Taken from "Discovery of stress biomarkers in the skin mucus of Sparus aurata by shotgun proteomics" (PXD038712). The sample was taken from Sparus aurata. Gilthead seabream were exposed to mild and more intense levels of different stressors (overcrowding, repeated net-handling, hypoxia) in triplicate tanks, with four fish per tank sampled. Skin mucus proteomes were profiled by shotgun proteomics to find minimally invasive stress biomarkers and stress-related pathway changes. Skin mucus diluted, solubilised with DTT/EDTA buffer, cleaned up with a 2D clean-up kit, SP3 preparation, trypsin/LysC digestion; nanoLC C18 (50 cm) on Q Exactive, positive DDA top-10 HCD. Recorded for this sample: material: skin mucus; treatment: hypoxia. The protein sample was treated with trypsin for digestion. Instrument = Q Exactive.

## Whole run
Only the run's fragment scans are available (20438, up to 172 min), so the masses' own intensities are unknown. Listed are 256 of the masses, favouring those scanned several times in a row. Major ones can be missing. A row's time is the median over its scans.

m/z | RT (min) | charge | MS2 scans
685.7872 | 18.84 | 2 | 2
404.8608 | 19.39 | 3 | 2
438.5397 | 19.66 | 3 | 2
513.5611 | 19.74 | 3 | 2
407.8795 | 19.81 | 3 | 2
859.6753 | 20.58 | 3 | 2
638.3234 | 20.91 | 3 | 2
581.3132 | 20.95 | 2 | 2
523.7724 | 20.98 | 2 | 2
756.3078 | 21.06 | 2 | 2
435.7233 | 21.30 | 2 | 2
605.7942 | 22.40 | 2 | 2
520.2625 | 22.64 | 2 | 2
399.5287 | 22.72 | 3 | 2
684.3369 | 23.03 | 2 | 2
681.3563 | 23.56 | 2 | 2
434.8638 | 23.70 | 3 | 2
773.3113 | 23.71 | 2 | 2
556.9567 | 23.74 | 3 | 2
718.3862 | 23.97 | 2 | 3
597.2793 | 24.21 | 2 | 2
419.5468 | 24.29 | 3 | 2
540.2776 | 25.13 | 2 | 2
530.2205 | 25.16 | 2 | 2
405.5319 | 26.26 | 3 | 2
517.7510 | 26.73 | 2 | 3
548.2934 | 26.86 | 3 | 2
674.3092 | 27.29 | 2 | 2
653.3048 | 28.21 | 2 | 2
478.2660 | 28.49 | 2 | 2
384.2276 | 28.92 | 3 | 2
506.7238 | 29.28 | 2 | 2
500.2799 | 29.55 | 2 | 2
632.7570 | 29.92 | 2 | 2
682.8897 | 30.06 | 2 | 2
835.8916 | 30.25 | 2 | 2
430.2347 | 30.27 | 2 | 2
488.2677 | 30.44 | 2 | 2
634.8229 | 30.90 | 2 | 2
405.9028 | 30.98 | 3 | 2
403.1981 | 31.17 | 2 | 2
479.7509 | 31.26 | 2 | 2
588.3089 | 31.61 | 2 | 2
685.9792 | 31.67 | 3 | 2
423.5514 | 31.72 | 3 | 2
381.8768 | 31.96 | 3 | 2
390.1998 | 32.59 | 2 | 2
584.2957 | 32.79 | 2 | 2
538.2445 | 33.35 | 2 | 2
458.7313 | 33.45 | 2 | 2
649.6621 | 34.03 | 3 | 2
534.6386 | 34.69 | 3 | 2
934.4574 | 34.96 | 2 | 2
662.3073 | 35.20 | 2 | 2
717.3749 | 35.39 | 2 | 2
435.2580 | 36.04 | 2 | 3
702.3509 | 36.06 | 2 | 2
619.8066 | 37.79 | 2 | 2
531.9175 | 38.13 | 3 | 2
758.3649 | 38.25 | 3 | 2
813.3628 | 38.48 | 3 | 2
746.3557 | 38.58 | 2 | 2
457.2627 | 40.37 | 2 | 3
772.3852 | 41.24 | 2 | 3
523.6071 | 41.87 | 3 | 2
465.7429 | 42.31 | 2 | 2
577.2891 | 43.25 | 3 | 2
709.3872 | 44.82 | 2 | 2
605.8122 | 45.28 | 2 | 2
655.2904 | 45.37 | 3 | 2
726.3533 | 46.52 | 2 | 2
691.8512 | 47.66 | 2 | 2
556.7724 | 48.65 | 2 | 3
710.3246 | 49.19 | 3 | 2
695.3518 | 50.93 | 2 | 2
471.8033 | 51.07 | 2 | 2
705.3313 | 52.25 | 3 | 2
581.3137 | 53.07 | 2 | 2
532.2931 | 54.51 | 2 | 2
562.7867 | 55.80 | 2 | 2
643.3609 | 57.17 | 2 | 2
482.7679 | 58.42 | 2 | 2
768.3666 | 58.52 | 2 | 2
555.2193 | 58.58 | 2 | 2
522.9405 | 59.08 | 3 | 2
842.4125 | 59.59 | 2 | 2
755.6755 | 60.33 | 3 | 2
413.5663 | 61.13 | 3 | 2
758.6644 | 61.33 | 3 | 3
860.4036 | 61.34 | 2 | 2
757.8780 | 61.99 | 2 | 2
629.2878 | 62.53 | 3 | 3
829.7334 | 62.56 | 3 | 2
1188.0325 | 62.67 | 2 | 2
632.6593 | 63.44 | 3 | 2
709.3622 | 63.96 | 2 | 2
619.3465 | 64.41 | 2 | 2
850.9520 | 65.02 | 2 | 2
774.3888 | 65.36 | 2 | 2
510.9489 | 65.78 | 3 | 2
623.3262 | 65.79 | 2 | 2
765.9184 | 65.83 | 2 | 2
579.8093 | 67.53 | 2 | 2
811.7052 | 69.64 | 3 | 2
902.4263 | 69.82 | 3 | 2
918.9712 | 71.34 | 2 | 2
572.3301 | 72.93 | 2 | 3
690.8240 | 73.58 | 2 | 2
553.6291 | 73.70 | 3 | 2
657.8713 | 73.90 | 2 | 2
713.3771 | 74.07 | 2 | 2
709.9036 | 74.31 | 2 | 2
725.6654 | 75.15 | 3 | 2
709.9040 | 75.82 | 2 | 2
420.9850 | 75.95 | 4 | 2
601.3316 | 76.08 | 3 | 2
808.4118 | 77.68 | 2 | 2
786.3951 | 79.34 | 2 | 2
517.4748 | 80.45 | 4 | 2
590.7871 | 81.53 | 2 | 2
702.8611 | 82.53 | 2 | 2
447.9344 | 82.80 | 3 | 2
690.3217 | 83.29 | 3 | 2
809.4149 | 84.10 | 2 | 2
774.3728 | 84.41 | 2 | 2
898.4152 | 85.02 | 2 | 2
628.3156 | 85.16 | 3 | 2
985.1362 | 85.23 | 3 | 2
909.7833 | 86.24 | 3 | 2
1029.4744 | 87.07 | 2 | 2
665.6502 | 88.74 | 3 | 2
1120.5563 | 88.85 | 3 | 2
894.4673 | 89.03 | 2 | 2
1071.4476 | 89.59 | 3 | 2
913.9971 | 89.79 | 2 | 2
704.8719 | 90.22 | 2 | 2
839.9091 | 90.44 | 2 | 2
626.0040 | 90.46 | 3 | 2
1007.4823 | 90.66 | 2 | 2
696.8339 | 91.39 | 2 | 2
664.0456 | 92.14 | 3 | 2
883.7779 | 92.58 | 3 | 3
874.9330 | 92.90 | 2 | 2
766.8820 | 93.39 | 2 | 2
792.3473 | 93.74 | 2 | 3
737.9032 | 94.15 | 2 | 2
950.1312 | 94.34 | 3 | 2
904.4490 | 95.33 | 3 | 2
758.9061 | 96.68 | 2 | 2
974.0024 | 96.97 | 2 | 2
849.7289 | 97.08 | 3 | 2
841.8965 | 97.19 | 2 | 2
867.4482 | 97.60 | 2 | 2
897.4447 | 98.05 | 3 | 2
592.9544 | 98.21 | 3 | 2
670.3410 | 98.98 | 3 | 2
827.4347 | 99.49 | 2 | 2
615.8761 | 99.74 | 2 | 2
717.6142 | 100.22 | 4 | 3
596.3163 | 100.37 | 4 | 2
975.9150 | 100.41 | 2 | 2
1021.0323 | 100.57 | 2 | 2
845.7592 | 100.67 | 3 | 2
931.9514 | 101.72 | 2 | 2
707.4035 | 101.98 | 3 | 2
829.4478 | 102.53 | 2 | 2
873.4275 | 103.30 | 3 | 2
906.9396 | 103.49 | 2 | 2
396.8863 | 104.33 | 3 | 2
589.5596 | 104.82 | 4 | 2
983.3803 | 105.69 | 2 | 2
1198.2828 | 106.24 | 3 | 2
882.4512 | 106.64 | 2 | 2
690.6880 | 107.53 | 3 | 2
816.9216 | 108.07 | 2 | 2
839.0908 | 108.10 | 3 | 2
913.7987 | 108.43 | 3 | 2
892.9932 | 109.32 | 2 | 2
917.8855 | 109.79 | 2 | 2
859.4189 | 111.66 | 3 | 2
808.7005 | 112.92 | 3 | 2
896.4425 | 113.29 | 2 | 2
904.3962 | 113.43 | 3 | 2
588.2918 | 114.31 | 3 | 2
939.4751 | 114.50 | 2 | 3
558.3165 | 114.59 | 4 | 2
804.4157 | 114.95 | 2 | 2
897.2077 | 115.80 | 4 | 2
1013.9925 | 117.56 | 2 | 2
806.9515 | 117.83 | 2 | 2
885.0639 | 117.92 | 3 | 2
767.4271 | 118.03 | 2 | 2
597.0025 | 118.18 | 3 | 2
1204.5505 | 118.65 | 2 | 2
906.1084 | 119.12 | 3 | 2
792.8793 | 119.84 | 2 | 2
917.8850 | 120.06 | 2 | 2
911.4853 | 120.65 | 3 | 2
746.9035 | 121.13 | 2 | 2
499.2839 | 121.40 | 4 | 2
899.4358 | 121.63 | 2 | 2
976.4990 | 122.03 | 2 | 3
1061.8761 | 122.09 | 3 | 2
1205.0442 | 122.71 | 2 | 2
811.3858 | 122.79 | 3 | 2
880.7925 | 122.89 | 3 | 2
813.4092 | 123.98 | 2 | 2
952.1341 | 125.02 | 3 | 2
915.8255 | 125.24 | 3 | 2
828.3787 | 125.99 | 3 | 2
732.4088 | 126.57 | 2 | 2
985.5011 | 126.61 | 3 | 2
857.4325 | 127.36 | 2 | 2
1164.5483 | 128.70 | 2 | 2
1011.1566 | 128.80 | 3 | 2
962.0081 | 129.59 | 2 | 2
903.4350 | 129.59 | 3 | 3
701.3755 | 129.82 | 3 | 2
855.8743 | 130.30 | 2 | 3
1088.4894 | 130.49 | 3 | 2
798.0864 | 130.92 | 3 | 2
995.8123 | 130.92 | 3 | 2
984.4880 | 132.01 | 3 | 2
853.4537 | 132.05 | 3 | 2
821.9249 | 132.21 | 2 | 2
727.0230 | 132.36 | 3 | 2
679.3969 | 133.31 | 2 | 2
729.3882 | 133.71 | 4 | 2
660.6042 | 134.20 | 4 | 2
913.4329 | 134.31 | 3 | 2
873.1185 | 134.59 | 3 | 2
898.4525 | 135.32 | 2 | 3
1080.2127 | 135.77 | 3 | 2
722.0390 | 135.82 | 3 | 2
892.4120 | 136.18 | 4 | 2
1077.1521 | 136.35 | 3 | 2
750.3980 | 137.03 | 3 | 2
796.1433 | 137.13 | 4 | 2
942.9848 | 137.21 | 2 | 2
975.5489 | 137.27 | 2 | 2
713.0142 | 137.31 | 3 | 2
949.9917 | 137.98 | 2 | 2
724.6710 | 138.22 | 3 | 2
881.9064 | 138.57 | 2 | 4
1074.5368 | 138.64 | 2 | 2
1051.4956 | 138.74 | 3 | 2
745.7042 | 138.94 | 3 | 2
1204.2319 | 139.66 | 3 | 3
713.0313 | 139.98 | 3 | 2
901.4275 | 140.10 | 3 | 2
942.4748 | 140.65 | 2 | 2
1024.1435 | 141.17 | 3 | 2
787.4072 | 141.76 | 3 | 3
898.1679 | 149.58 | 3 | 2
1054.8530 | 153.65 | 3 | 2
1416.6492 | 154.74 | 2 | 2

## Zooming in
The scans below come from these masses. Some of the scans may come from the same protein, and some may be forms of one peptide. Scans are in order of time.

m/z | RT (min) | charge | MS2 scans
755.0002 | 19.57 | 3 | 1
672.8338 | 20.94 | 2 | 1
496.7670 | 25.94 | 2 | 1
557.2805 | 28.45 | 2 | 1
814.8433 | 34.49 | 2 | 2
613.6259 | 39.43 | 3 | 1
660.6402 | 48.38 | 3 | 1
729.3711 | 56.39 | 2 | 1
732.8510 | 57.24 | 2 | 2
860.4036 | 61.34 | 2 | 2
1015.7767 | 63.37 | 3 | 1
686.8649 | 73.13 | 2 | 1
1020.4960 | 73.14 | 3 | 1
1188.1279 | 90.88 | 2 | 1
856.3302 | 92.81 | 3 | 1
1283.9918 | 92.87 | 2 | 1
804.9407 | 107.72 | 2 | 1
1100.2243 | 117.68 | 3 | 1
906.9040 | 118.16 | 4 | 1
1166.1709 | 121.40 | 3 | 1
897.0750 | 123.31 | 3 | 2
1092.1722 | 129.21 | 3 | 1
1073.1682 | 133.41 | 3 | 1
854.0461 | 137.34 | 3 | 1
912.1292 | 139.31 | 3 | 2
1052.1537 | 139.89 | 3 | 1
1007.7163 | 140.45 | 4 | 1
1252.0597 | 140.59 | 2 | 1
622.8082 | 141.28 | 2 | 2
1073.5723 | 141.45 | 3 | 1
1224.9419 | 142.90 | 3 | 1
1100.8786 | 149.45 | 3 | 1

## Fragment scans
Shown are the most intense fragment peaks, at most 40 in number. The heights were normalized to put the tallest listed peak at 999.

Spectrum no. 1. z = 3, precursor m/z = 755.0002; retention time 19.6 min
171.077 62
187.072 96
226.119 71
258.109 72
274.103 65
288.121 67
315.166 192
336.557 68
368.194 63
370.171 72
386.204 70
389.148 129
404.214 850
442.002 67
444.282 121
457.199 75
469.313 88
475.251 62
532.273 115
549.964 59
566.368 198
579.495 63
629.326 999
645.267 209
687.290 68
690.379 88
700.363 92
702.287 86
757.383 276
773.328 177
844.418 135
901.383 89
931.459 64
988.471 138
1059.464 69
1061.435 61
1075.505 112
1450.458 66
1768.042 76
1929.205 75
Peak assignments: 171.08 int P[Oxidation]G; 187.07 int GE; 226.12 int GAP; 258.11 int P[Oxidation]GS; 274.10 int GES; 288.12 int TGE; 315.17 y7^2; 370.17 b5; 386.20 y4-H2O; 389.15 int P[Oxidation]GAM[Oxidation]; 404.21 y4; 475.25 y5; 532.27 y6; 629.33 y7; 645.27 b8; 700.36 y8; 757.38 y9; 773.33 b9; 844.42 y10; 901.38 b11; 988.47 y12; 1075.51 y13
Candidate peptides:
- GAP[Oxidation]GAM[Oxidation]GAQGATGESGSSGAPGAP[Oxidation]GSK - 60%

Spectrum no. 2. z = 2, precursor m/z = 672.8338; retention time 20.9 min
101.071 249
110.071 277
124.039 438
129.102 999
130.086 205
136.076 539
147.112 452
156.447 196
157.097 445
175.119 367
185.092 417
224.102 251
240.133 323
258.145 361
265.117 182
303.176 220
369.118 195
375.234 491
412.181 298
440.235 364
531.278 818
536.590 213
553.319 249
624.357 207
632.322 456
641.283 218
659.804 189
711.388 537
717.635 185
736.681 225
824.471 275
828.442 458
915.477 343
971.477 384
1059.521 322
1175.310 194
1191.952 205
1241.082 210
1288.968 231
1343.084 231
Peak assignments: 129.10 y1-H2O; 130.09 y1-NH3; 147.11 y1; 157.10 a2; 185.09 b2; 258.15 a3; 412.18 b5-H2O; 531.28 y5; 632.32 y6; 828.44 y8; 915.48 y9; 1059.52 y11
Candidate peptides:
- SPTSGSPVTPSAEK - 99%

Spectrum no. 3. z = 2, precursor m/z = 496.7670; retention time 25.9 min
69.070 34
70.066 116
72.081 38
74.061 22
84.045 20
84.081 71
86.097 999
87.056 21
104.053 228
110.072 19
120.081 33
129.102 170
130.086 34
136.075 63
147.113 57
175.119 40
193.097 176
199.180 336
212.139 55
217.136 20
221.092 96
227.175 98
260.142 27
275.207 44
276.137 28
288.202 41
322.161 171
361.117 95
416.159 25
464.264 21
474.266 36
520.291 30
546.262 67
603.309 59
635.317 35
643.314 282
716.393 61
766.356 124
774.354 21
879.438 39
Peak assignments: 84.08 immonium K-NH3; 86.10 immonium L/I; 87.06 immonium N; 104.05 immonium M; 129.10 y1-H2O; 130.09 y1-NH3; 147.11 y1; 199.18 a2; 227.18 b2; 260.14 int MK; 275.21 y2; 361.12 int MDN; 520.29 y4; 635.32 y5; 766.36 y6; 879.44 y7
Candidate peptides:
- ILMDNMKK - 99%

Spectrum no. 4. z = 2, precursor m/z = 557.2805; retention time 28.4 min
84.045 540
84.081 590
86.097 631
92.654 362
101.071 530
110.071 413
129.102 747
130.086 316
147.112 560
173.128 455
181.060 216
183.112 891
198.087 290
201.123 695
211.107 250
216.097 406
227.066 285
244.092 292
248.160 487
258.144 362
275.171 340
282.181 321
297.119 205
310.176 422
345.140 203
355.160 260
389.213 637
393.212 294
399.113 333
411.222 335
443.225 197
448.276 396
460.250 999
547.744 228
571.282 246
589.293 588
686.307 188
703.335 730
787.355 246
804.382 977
Peak assignments: 84.05 a1; 84.08 immonium K-NH3; 101.07 immonium Q; 129.10 y1-H2O; 130.09 y1-NH3; 147.11 y1; 173.13 int VT-CO; 183.11 a2; 198.09 int TN-H2O; 201.12 int VT; 211.11 b2; 216.10 int TN; 244.09 int NE; 258.14 y2-NH3; 275.17 y2; 282.18 a3; 310.18 b3; 345.14 int TNE; 389.21 y3; 393.21 b4-H2O; 411.22 b4; 443.23 y4-NH3; 460.25 y4; 571.28 y5-H2O; 589.29 y5; 686.31 y6-NH3; 703.34 y6; 787.36 y7-NH3; 804.38 y7
Candidate peptides:
- [Gln->pyro-Glu]-QVVTNEANQK - 99%

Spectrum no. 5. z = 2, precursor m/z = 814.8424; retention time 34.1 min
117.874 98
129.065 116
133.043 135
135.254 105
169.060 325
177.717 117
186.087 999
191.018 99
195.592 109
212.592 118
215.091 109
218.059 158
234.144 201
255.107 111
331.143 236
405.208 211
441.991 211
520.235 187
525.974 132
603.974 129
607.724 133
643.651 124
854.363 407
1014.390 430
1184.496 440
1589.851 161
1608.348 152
Peak assignments: 133.04 immonium C(cam); 169.06 b2-NH3; 186.09 b2; 218.06 int C[Carbamidomethyl]G; 234.14 y2; 331.14 int C[Carbamidomethyl]GL; 405.21 y4; 520.24 y5; 854.36 y8; 1014.39 y9; 1184.50 y11
Candidate peptides:
- GQVC[Carbamidomethyl]GLC[Carbamidomethyl]GNYDGNSK - 99%

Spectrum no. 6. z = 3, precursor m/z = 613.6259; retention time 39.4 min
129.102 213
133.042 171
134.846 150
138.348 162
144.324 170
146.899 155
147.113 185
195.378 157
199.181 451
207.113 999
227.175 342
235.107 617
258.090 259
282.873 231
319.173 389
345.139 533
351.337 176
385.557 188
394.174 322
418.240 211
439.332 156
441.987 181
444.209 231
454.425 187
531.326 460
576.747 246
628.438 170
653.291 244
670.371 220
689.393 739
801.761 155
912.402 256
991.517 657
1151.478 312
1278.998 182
Peak assignments: 129.10 y1-H2O; 133.04 immonium C(cam); 147.11 y1; 199.18 a2; 227.18 b2; 345.14 int TEN; 394.17 y3; 444.21 int TENV; 653.29 y6; 670.37 b6; 912.40 y9; 1151.48 y11-H2O
Candidate peptides:
- IITENVPC[Carbamidomethyl]GTTGTTC[Carbamidomethyl]SK - 90%
Likely interfering peptide: SFSSQSAIVGSR (2+), giving 235.11 b2; 319.17 y3; 418.24 y4; 531.33 y5; 689.39 y7; 991.52 y10

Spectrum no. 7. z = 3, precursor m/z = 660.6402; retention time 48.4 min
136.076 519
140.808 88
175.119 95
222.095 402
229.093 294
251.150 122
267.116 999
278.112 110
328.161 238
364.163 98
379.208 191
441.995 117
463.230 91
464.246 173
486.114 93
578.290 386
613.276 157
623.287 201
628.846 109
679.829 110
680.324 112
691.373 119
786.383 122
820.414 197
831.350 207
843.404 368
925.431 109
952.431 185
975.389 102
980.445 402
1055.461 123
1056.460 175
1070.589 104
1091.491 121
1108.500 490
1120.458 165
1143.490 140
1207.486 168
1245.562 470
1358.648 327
Peak assignments: 136.08 immonium Y; 175.12 y1; 229.09 int NN; 251.15 int LH; 267.12 a2; 278.11 int YN; 328.16 int NNV; 379.21 int LHQ; 464.25 y4; 578.29 y5; 623.29 y10^2; 679.83 y11^2; 691.37 y6; 786.38 y13^2; 820.41 y7; 843.40 y14^2; 980.45 y8; 1108.50 y9; 1245.56 y10; 1358.65 y11
Candidate peptides:
- MYNNVLHQC[Carbamidomethyl]EINSTTR - 99%

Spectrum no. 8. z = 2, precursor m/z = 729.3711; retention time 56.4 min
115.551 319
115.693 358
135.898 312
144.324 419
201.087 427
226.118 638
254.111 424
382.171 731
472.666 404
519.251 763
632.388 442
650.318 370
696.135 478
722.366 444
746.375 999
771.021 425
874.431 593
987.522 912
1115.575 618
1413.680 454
Peak assignments: 201.09 b2; 254.11 b3-H2O; 382.17 b5-H2O; 519.25 y5; 746.38 y7; 874.43 y8; 987.52 y9; 1115.58 y11
Candidate peptides:
- EAAAGALQNITAGDR - 90%

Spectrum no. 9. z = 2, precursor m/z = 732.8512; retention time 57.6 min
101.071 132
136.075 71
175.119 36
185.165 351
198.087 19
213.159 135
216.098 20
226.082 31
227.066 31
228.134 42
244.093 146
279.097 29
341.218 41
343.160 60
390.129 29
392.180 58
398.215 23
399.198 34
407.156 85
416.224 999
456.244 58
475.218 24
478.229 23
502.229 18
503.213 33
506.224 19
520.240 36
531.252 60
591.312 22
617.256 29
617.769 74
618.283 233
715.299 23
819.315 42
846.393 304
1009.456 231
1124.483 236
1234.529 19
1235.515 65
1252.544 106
Peak assignments: 101.07 immonium Q; 136.08 immonium Y; 175.12 y1; 185.17 a2; 213.16 b2; 216.10 int QD-CO; 228.13 int VQ; 244.09 int QD; 279.10 int DY; 341.22 b3; 343.16 int VQD; 392.18 int DYL; 398.22 y4-H2O; 399.20 y4-NH3; 407.16 int QDY; 416.22 y4; 456.24 b4; 506.22 int VQDY; 520.24 int QDYL; 531.25 y5; 617.77 y11-H2O^2; 618.28 y6; 715.30 y7-H2O; 846.39 y8; 1009.46 y9; 1124.48 y10; 1234.53 y11-H2O; 1235.52 y11-NH3; 1252.54 y11
Candidate peptides:
- IVQDYLDSDPSGR - 99%

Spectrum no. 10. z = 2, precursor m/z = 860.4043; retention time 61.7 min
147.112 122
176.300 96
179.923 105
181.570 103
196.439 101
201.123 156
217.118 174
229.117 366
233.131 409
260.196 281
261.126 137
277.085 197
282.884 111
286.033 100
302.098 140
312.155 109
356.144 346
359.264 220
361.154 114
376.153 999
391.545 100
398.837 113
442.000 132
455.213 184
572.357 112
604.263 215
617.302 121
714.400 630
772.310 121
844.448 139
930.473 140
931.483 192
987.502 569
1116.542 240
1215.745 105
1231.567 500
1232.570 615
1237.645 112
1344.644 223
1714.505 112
Peak assignments: 147.11 y1; 201.12 a2; 229.12 b2; 233.13 int M[Oxidation]I-CO; 260.20 y2; 261.13 int M[Oxidation]I; 277.09 int EM[Oxidation]; 302.10 int DEG; 312.16 b3-CH4SO; 356.14 int EPE; 359.26 y3; 376.15 b3; 455.21 int PEEV; 604.26 b5; 714.40 y6; 772.31 b7-H2O; 930.47 y8; 987.50 y9; 1116.54 y10; 1231.57 y11; 1232.57 y11 iso1; 1344.64 y12
Candidate peptides:
- VEM[Oxidation]IDEGSEPEEVIK - 99%

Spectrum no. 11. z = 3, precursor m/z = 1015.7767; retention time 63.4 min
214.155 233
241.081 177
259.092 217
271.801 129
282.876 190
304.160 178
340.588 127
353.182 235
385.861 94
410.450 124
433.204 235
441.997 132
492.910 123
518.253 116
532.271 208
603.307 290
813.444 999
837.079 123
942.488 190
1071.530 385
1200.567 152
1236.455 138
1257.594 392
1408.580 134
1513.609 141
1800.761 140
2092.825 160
Peak assignments: 214.16 a2; 241.08 int EE-H2O; 259.09 int EE; 304.16 y2; 353.18 b3-NH3; 433.20 y3; 532.27 y4; 603.31 y5; 813.44 y7; 942.49 y8; 1071.53 y9; 1200.57 y10; 1257.59 y11; 1513.61 b12-NH3
Candidate peptides:
- QLQEEEEKEEEEEEGEEEPLAVEER - 90%

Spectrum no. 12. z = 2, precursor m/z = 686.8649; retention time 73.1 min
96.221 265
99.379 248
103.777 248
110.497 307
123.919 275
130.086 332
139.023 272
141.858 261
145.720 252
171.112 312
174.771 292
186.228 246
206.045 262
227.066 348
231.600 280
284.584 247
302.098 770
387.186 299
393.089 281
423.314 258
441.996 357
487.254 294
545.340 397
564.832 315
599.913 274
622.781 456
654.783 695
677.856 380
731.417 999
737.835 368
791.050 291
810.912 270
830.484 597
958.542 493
Peak assignments: 130.09 y1-NH3; 227.07 b2-H2O; 302.10 b3; 545.34 y4; 564.83 y9^2; 677.86 precursor-H2O^2; 731.42 y5; 830.48 y6; 958.54 y7
Candidate peptides:
- EDGLQVWRIEK - 99%

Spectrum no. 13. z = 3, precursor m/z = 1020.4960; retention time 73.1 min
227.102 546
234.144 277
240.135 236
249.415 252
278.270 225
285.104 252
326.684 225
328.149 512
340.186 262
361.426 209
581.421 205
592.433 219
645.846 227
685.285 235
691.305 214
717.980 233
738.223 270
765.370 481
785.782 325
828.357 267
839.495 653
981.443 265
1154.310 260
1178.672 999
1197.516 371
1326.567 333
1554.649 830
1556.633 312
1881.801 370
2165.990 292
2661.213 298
Peak assignments: 227.10 int EP; 234.14 y2; 328.15 int PET; 340.19 int LEP; 685.29 int PETPME; 765.37 y9; 828.36 y17^2; 839.50 b7; 981.44 y11; 1178.67 b10; 1197.52 y13; 1326.57 y14; 1554.65 y16; 1881.80 y19
Candidate peptides:
- VLQQKLEPLEPETPMETDSESGAASASSK - 90%

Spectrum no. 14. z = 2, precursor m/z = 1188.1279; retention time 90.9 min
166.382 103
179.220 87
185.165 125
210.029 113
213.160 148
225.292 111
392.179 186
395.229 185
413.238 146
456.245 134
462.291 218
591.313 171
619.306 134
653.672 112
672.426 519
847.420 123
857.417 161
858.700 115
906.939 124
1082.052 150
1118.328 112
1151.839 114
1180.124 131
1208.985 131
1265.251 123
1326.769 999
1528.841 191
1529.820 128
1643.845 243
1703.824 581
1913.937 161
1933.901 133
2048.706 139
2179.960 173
Relative to scan 9, the neutral mass is about 910.55 Da heavier. The peaks in common include scan 9's b2 and b4. Shifted by that mass: that scan's y4 to 1326.77 (y13 here), y6 to 1528.84 (y15 here).
Peak assignments: 185.17 a2; 213.16 b2; 392.18 int DYL; 413.24 int PITT; 456.25 b4; 462.29 y4; 591.31 a5; 619.31 b5; 672.43 y6; 847.42 b7; 1082.05 y20^2; 1326.77 y13; 1528.84 y15; 1643.85 y16; 1703.82 b16; 1913.94 b18
Candidate peptides:
- IVQDYLDSDPSGRSGIPITTIK - 90%

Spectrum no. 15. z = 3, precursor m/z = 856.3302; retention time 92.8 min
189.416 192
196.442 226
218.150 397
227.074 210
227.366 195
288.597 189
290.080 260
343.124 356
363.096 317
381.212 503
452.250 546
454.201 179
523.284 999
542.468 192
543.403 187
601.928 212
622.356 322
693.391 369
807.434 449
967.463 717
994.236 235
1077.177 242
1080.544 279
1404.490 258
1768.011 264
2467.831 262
Peak assignments: 218.15 y2; 290.08 int C[Carbamidomethyl]E; 363.10 b3; 381.21 y3; 452.25 y4; 523.28 y5; 622.36 y6; 693.39 y7; 807.43 y8; 967.46 y9; 1080.54 y10
Candidate peptides:
- DSC[Carbamidomethyl]AC[Carbamidomethyl]NTGGDC[Carbamidomethyl]EC[Carbamidomethyl]LC[Carbamidomethyl]NAVAAYAK - 90%

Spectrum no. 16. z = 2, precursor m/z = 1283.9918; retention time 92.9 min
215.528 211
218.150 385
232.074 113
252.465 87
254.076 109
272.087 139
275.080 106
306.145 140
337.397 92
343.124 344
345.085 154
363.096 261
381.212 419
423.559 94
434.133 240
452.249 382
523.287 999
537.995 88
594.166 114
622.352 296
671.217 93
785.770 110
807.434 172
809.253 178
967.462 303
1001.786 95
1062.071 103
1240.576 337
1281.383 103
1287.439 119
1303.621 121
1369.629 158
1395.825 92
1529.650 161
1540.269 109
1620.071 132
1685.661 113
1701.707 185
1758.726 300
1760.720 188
The same neutral mass as scan 15, at another charge and at about the same time. Recurring here: that scan's b3, y2, y3, y4, y5, y6, y8 and y9.
Peak assignments: 218.15 y2; 232.07 int C[Carbamidomethyl]A; 275.08 int C[Carbamidomethyl]N; 306.15 int AAY; 345.09 b3-H2O; 363.10 b3; 381.21 y3; 434.13 b4; 452.25 y4; 523.29 y5; 594.17 b5; 622.35 y6; 807.43 y8; 809.25 b7; 967.46 y9; 1240.58 y11; 1369.63 y12; 1529.65 y13; 1701.71 y15; 1758.73 y16
Candidate peptides:
- DSC[Carbamidomethyl]AC[Carbamidomethyl]NTGGDC[Carbamidomethyl]EC[Carbamidomethyl]LC[Carbamidomethyl]NAVAAYAK - 99%

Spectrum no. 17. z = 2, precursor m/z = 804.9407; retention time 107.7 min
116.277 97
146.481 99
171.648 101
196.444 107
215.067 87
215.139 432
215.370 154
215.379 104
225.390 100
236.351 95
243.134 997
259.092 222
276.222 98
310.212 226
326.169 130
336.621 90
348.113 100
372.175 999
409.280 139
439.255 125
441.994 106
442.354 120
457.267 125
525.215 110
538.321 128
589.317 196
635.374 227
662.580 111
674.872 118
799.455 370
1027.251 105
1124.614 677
Peak assignments: 215.14 a2; 243.13 b2; 259.09 int EE; 310.21 int VPL; 326.17 int PEV; 372.18 b3; 409.28 int VPLV; 439.26 int IPEV; 538.32 int PLVVE; 589.32 y5; 635.37 int PEVPLV; 674.87 y12-H2O^2; 799.46 y7; 1124.61 y10
Candidate peptides:
- IEEIPEVPLVVEDK - 90%

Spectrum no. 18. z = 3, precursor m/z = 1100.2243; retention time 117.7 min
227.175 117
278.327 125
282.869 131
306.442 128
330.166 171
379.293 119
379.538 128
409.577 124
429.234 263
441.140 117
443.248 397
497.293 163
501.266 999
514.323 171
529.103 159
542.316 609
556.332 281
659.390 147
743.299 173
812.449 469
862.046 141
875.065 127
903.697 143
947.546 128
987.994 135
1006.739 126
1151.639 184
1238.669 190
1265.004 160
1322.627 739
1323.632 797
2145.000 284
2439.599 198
Peak assignments: 227.18 int LI; 330.17 int TDL; 429.23 b4; 443.25 int TDLI; 501.27 y4; 514.32 a5; 542.32 b5; 812.45 y7; 1151.64 y10; 1238.67 y11; 1322.63 y24^2
Candidate peptides:
- LVTDLIPWDAGTDNGVTYESPNKPTIPQEK - 60%

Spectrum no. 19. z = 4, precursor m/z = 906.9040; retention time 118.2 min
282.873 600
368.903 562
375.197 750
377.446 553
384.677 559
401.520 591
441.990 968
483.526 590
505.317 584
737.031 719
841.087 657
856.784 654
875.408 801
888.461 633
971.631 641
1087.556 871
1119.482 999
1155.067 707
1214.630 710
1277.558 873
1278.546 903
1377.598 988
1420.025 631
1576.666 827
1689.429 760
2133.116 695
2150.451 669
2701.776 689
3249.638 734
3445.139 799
Peak assignments: 375.20 y4; 875.41 y7; 1119.48 y9; 1277.56 y11; 1377.60 b12; 1576.67 y14
Candidate peptides:
- KGSGQEFHDDLYPDTVGTTPAMSADEWWQGGNK - 60%

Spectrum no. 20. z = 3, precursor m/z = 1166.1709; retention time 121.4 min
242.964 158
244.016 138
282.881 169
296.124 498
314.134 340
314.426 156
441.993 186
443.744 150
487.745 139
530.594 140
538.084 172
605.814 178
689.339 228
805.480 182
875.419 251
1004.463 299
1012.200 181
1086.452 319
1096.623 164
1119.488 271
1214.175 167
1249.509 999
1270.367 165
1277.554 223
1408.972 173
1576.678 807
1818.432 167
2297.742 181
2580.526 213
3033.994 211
Peak assignments: 296.12 int PDT-H2O; 314.13 int PDT; 689.34 y6; 875.42 y7; 1004.46 y8; 1086.45 b10; 1119.49 y9; 1249.51 b11; 1277.55 y11; 1576.68 y14
Candidate peptides:
- GSGQEFHDDLYPDTVGTTPAMSADEWWQGGNK - 90%

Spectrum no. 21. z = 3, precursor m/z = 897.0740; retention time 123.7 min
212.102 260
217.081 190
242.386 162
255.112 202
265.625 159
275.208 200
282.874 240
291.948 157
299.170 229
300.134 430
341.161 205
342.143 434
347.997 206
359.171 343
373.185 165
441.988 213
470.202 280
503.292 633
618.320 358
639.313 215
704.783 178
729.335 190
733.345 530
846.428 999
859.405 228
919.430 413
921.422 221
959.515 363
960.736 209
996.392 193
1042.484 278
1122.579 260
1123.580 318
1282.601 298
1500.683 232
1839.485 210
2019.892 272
Peak assignments: 212.10 b2; 217.08 int SE; 275.21 y2; 341.16 b3-H2O; 342.14 b3-NH3; 359.17 b3; 373.19 int PFQ; 470.20 b4-NH3; 503.29 y5; 618.32 y6; 729.34 b6; 733.35 y7; 846.43 y8; 959.52 y9; 1042.48 b9-H2O; 1122.58 y10; 1123.58 y10 iso1; 1282.60 y11
Candidate peptides:
- NPFQQNMLSMSEC[Carbamidomethyl]YILDN[Deamidated]GGNKK - 95%

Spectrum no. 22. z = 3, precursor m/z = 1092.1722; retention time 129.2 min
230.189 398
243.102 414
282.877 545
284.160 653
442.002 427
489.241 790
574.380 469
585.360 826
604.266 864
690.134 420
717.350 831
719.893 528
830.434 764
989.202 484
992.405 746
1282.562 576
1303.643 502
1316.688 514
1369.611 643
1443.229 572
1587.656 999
Peak assignments: 284.16 b3-H2O; 489.24 y5; 604.27 y6; 717.35 y7; 830.43 y8; 1282.56 y11; 1369.61 y12; 1587.66 y14
Candidate peptides:
- TTVVADKNPFQQNMLSMSEC[Carbamidomethyl]YILDNGGNK - 90%

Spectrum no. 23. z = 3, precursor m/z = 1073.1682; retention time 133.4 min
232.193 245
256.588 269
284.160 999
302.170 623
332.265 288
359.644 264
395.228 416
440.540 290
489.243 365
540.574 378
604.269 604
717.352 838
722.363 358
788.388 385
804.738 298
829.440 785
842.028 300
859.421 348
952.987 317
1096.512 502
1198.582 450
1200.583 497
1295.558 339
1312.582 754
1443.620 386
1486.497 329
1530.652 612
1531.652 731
Relative to scan 22, the neutral mass is about 57.01 Da lighter. Recurring here: scan 22's y5, y6 and y7. Moved by the same mass: scan 22's y12 to 1312.58, y14 to 1530.65.
Peak assignments: 284.16 b3-H2O; 302.17 b3; 489.24 y5; 604.27 y6; 717.35 y7; 722.36 b13^2; 829.44 b8; 1096.51 y10; 1295.56 y12-NH3; 1312.58 y12; 1443.62 y13; 1530.65 y14; 1531.65 y14 iso1
Candidate peptides:
- TTVVADKNPFQQNMLSMSECYILDNGGNK - 90%

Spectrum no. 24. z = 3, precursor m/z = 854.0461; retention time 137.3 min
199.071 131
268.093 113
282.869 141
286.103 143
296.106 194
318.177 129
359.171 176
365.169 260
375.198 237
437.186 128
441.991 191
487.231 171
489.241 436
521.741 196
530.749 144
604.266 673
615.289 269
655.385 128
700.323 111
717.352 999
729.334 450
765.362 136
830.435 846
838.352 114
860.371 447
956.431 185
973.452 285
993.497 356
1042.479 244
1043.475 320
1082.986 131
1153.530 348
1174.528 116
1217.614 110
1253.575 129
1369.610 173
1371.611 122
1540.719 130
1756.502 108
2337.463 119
Relative to scan 23, the neutral mass is about 657.37 Da lighter. Shared peaks include scan 23's y5, y6 and y7.
Peak assignments: 318.18 y3; 359.17 b3; 375.20 y4; 437.19 int C[Carbamidomethyl]YI; 487.23 b4; 489.24 y5; 604.27 y6; 615.29 b5; 700.32 y7-NH3; 717.35 y7; 729.33 b6; 830.44 y8; 860.37 b7; 956.43 b8-NH3; 973.45 b8; 993.50 y9; 1042.48 b9-H2O; 1043.48 b9-H2O iso1; 1153.53 y10; 1369.61 y12
Candidate peptides:
- NPFQQNMLSMSEC[Carbamidomethyl]YILDNGGNK - 99%

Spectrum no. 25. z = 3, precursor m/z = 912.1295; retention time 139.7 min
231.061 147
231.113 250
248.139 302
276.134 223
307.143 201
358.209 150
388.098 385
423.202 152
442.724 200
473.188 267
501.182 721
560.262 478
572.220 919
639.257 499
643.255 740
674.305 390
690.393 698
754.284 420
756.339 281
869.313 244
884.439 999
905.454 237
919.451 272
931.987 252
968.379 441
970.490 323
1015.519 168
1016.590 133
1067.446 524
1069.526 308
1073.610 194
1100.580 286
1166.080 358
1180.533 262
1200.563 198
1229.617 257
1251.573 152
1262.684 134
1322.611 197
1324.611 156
Peak assignments: 248.14 a2; 276.13 b2; 423.20 b3; 690.39 y6; 905.45 precursor-NH3^3; 1015.52 y18-H2O^2; 1016.59 y9; 1073.61 y10; 1324.61 b10-NH3
Candidate peptides:
- QFFFNWLDKDESTGPTKPFITGR isolated at M+3 - 60%

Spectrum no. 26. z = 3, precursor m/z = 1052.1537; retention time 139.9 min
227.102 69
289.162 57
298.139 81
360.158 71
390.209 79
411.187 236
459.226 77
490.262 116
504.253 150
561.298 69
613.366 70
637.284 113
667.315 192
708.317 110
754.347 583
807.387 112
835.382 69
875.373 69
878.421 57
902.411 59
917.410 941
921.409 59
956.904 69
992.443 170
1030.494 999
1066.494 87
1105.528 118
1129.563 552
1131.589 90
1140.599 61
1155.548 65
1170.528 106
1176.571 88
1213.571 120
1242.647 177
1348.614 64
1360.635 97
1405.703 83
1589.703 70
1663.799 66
Peak assignments: 289.16 y3; 360.16 int LMD; 390.21 y4; 459.23 b4; 504.25 y5; 667.32 y6; 754.35 y7; 875.37 b16^2; 917.41 y8; 956.90 b17^2; 1030.49 y9; 1066.49 b10; 1129.56 y10; 1213.57 b11; 1242.65 y11; 1348.61 y24^2; 1360.64 b12; 1405.70 y12; 1589.70 b15
Candidate peptides:
- VLMDPSTHGQFFGGDC[Carbamidomethyl]YLVLYSYNTGGR - 99%

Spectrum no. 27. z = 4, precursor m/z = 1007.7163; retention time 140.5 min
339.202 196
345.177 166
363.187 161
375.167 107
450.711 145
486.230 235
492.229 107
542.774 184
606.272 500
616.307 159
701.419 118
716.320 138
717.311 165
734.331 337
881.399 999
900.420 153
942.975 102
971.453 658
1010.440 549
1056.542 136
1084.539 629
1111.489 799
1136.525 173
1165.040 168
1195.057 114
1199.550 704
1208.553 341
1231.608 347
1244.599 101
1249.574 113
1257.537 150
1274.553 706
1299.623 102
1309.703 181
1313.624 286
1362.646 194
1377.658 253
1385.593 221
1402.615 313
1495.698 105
Peak assignments: 339.20 int PIQ; 345.18 y3-H2O; 363.19 y3; 450.71 b9^2; 486.23 b10^2; 492.23 y4; 542.77 b11^2; 606.27 y5; 616.31 b12^2; 716.32 y6-H2O; 717.31 y6-NH3; 734.33 y6; 881.40 y7; 900.42 b9; 971.45 b10; 1010.44 y8; 1056.54 a11; 1084.54 b11; 1111.49 y9; 1136.53 b21^2; 1165.04 b22^2; 1195.06 y21-H2O^2; 1199.55 b23-H2O^2; 1208.55 b23^2; 1231.61 b12; 1257.54 y10-NH3; 1274.55 y10; 1313.62 b25^2; 1362.65 b13; 1377.66 b26^2; 1385.59 y11-NH3; 1402.62 y11
Candidate peptides:
- ATQDERGAAAIFMMQLDDHLGGSPIQYTEFQNEESK - 90%

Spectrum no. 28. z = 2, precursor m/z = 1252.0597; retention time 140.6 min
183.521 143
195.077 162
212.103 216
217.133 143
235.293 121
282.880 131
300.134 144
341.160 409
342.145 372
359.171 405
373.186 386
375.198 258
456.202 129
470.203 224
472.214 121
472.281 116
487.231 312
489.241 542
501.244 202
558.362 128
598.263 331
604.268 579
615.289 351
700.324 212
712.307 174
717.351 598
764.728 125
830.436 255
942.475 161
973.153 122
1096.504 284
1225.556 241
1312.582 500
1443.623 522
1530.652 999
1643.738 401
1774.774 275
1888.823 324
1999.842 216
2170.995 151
Against scan 24, this peptide measures about 57.01 Da lighter. Shared peaks include scan 24's b3, b4, b5, y4, y5, y6, y7 and y8. Shifted by that mass: scan 24's y10 to 1096.50, y12 to 1312.58.
Peak assignments: 195.08 b2-NH3; 212.10 b2; 341.16 b3-H2O; 342.15 b3-NH3; 359.17 b3; 373.19 int PFQ; 375.20 y4; 470.20 b4-NH3; 472.21 y5-NH3; 487.23 b4; 489.24 y5; 501.24 int PFQQ; 598.26 b5-NH3; 604.27 y6; 615.29 b5; 700.32 y7-NH3; 712.31 b6-NH3; 717.35 y7; 830.44 y8; 1096.50 y10; 1225.56 y11; 1312.58 y12; 1443.62 y13; 1530.65 y14; 1643.74 y15; 1774.77 y16; 1888.82 y17; 1999.84 y18-NH3
Candidate peptides:
- NPFQQNMLSMSECYILDNGGNK - 99%

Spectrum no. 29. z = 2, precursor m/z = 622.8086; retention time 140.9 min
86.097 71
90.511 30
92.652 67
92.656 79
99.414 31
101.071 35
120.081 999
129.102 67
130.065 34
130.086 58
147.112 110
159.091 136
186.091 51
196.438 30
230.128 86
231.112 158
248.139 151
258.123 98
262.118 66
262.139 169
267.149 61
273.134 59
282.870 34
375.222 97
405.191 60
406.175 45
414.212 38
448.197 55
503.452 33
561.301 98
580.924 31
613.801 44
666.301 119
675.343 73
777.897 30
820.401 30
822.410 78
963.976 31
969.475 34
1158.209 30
Peak assignments: 86.10 immonium L/I; 101.07 a1; 120.08 immonium F; 129.10 y1-H2O; 130.09 y1-NH3; 147.11 y1; 159.09 immonium W; 248.14 a2; 258.12 b2-H2O; 262.12 int FN; 262.14 y2; 375.22 y3; 405.19 b3-H2O; 406.18 b3-NH3; 414.21 int NWL; 448.20 int FNW; 561.30 y4; 613.80 precursor-H2O^2; 666.30 b5-H2O; 675.34 y5; 822.41 y6; 969.48 y7
Candidate peptides:
- QFFFNWLDK - 99%

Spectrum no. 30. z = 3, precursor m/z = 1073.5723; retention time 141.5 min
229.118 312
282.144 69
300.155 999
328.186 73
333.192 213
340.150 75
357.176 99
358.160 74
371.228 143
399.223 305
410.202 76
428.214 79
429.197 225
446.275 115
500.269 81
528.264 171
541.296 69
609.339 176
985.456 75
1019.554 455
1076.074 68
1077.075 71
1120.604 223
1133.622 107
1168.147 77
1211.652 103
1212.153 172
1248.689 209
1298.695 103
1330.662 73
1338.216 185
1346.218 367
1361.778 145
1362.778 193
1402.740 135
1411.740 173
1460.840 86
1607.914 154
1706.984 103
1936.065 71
Peak assignments: 229.12 int VE; 282.14 b3-H2O; 300.16 b3; 328.19 int VEV; 333.19 y2; 340.15 int EVE-H2O; 357.18 int PTAS; 358.16 int EVE; 371.23 a4; 399.22 b4; 428.21 int PTASA; 446.28 y3; 500.27 a5; 528.26 b5; 541.30 int PTASAL; 609.34 y4; 1019.55 y8; 1076.07 y18^2; 1120.60 y9; 1211.65 y21^2; 1212.15 y21^2 iso1; 1248.69 y10; 1346.22 y24^2; 1361.78 y11; 1362.78 y11 iso1; 1460.84 y12; 1607.91 y13; 1706.98 y14; 1936.07 y16
Candidate peptides:
- AVEVEPTASALNTNDVFVLKTPEALYLWK - 99%

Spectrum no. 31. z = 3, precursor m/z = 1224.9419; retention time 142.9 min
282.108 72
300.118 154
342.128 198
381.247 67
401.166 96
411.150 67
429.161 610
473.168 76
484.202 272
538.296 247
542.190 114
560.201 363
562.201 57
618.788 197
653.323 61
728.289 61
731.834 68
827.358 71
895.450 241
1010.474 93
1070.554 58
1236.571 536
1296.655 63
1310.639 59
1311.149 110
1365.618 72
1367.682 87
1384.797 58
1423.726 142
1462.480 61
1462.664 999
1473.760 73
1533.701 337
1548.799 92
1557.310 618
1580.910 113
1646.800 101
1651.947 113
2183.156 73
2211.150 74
Peak assignments: 282.11 b3-H2O; 300.12 b3; 342.13 int PDE; 381.25 int PAVL; 401.17 a4; 411.15 b4-H2O; 429.16 b4; 473.17 int PDEM; 538.30 y4; 542.19 b5-H2O; 560.20 b5; 618.79 y10^2; 653.32 y5; 728.29 b7; 731.83 y12^2; 827.36 b8; 895.45 y7; 1010.47 y8; 1070.55 b20^2; 1236.57 y10; 1296.66 b12; 1310.64 y23^2; 1311.15 y23^2 iso1; 1365.62 y11; 1423.73 y25^2; 1462.66 y12; 1533.70 y13; 1548.80 y28-NH3^2; 1557.31 y28^2; 2183.16 a21; 2211.15 b21
Candidate peptides:
- SPDEMPAVLISRPQTGLSFLAPEPEDLEDLYSR - 99%

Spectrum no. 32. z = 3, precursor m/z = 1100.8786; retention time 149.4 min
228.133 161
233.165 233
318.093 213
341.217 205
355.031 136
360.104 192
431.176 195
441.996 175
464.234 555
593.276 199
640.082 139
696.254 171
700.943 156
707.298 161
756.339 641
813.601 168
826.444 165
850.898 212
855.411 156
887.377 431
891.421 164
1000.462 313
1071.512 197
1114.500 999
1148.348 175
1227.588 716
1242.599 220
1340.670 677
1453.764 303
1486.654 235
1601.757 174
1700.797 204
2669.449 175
Peak assignments: 228.13 int LN; 318.09 int SDD; 341.22 int ILN; 360.10 int DED; 431.18 int LSDD; 464.23 y4; 593.28 y5; 756.34 y6; 850.90 b15^2; 855.41 b8-H2O; 887.38 y7; 1000.46 y8; 1114.50 y9; 1227.59 y10; 1340.67 y11; 1453.76 y12; 1700.80 b15
Candidate peptides:
- TLSDDVEIQRALDEDFIILNLMYETTDK - 90%

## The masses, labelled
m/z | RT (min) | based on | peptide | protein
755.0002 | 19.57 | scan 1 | GAP[Oxidation]GAM[Oxidation]GAQGATGESGSSGAPGAP[Oxidation]GSK (uncertain) | COL1A1, if the peptide is right
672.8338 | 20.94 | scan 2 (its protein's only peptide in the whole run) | SPTSGSPVTPSAEK | PPP1R13B (rests on one peptide)
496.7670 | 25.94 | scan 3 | ILMDNMKK | AGR2
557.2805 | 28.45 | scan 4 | [Gln->pyro-Glu]-QVVTNEANQK | scinla
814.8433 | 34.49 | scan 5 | GQVC[Carbamidomethyl]GLC[Carbamidomethyl]GNYDGNSK | VWFD domain-containing protein (A0A671UB16)
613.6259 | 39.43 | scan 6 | IITENVPC[Carbamidomethyl]GTTGTTC[Carbamidomethyl]SK | VWFD domain-containing protein (A0A671UB16)
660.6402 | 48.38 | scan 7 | MYNNVLHQC[Carbamidomethyl]EINSTTR | PKP3
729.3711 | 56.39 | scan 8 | EAAAGALQNITAGDR | PKP3
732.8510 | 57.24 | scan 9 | IVQDYLDSDPSGR | scinla
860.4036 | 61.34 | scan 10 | VEM[Oxidation]IDEGSEPEEVIK | scinla
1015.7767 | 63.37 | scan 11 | QLQEEEEKEEEEEEGEEEPLAVEER | Trichohyalin-like (A0A671TIU8)
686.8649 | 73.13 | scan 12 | EDGLQVWRIEK | scinla
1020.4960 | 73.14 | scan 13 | VLQQKLEPLEPETPMETDSESGAASASSK | USP14
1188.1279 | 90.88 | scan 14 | IVQDYLDSDPSGRSGIPITTIK | scinla
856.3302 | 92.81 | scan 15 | DSC[Carbamidomethyl]AC[Carbamidomethyl]NTGGDC[Carbamidomethyl]EC[Carbamidomethyl]LC[Carbamidomethyl]NAVAAYAK | VWFD domain-containing protein (A0A671UB16)
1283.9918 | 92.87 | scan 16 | DSC[Carbamidomethyl]AC[Carbamidomethyl]NTGGDC[Carbamidomethyl]EC[Carbamidomethyl]LC[Carbamidomethyl]NAVAAYAK | VWFD domain-containing protein (A0A671UB16)
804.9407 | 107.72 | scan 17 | IEEIPEVPLVVEDK | RPL4
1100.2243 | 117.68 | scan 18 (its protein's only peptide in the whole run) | LVTDLIPWDAGTDNGVTYESPNKPTIPQEK (uncertain) | SPON1, if the peptide is right (rests on one peptide)
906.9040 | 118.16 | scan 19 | KGSGQEFHDDLYPDTVGTTPAMSADEWWQGGNK (uncertain) | CORO7, if the peptide is right
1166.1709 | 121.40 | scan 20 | GSGQEFHDDLYPDTVGTTPAMSADEWWQGGNK | CORO7
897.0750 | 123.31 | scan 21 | NPFQQNMLSMSEC[Carbamidomethyl]YILDN[Deamidated]GGNKK | scinla
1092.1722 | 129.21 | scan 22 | TTVVADKNPFQQNMLSMSEC[Carbamidomethyl]YILDNGGNK | scinla
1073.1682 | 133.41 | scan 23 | TTVVADKNPFQQNMLSMSECYILDNGGNK | scinla
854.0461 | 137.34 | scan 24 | NPFQQNMLSMSEC[Carbamidomethyl]YILDNGGNK | scinla
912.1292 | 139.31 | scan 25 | QFFFNWLDKDESTGPTKPFITGR isolated at M+3 (uncertain) | scinla, if the peptide is right
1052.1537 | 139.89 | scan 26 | VLMDPSTHGQFFGGDC[Carbamidomethyl]YLVLYSYNTGGR | scinla
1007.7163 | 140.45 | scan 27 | ATQDERGAAAIFMMQLDDHLGGSPIQYTEFQNEESK | scinla
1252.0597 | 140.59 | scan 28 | NPFQQNMLSMSECYILDNGGNK | scinla
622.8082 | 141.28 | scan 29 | QFFFNWLDK | scinla
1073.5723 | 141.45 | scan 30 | AVEVEPTASALNTNDVFVLKTPEALYLWK | scinla
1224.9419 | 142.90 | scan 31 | SPDEMPAVLISRPQTGLSFLAPEPEDLEDLYSR | PSMC4
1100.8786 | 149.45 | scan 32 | TLSDDVEIQRALDEDFIILNLMYETTDK | AGR2

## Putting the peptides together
- Scans 3 and 32: 2 peptides of Anterior gradient 2 (AGR2, A0A671U4C8). These scans cover residues 103-130 and 173-180 of its 189 residues.
- Scans 4, 9, 10, 12, 14, 21, 22, 23, 24, 26, 27, 28, 29 and 30: 12 peptides of Scinderin like a (scinla, A0A671V0U3). These scans cover residues 13-23, 63-98, 121-130, 201-215, 241-270, 319-327, 386-413, 506-534 and 651-672 of its 716 residues. Scan 25 may belong here too.
- Scans 5, 6, 15 and 16: 3 peptides of VWFD domain-containing protein (A0A671UB16). These scans cover residues 827-843, 905-919 and 997-1019 of its 1468 residues.
- Scans 7 and 8: 2 peptides of Plakophilin 3a (PKP3, A0A671U3G5). These scans cover residues 659-689 of its 849 residues.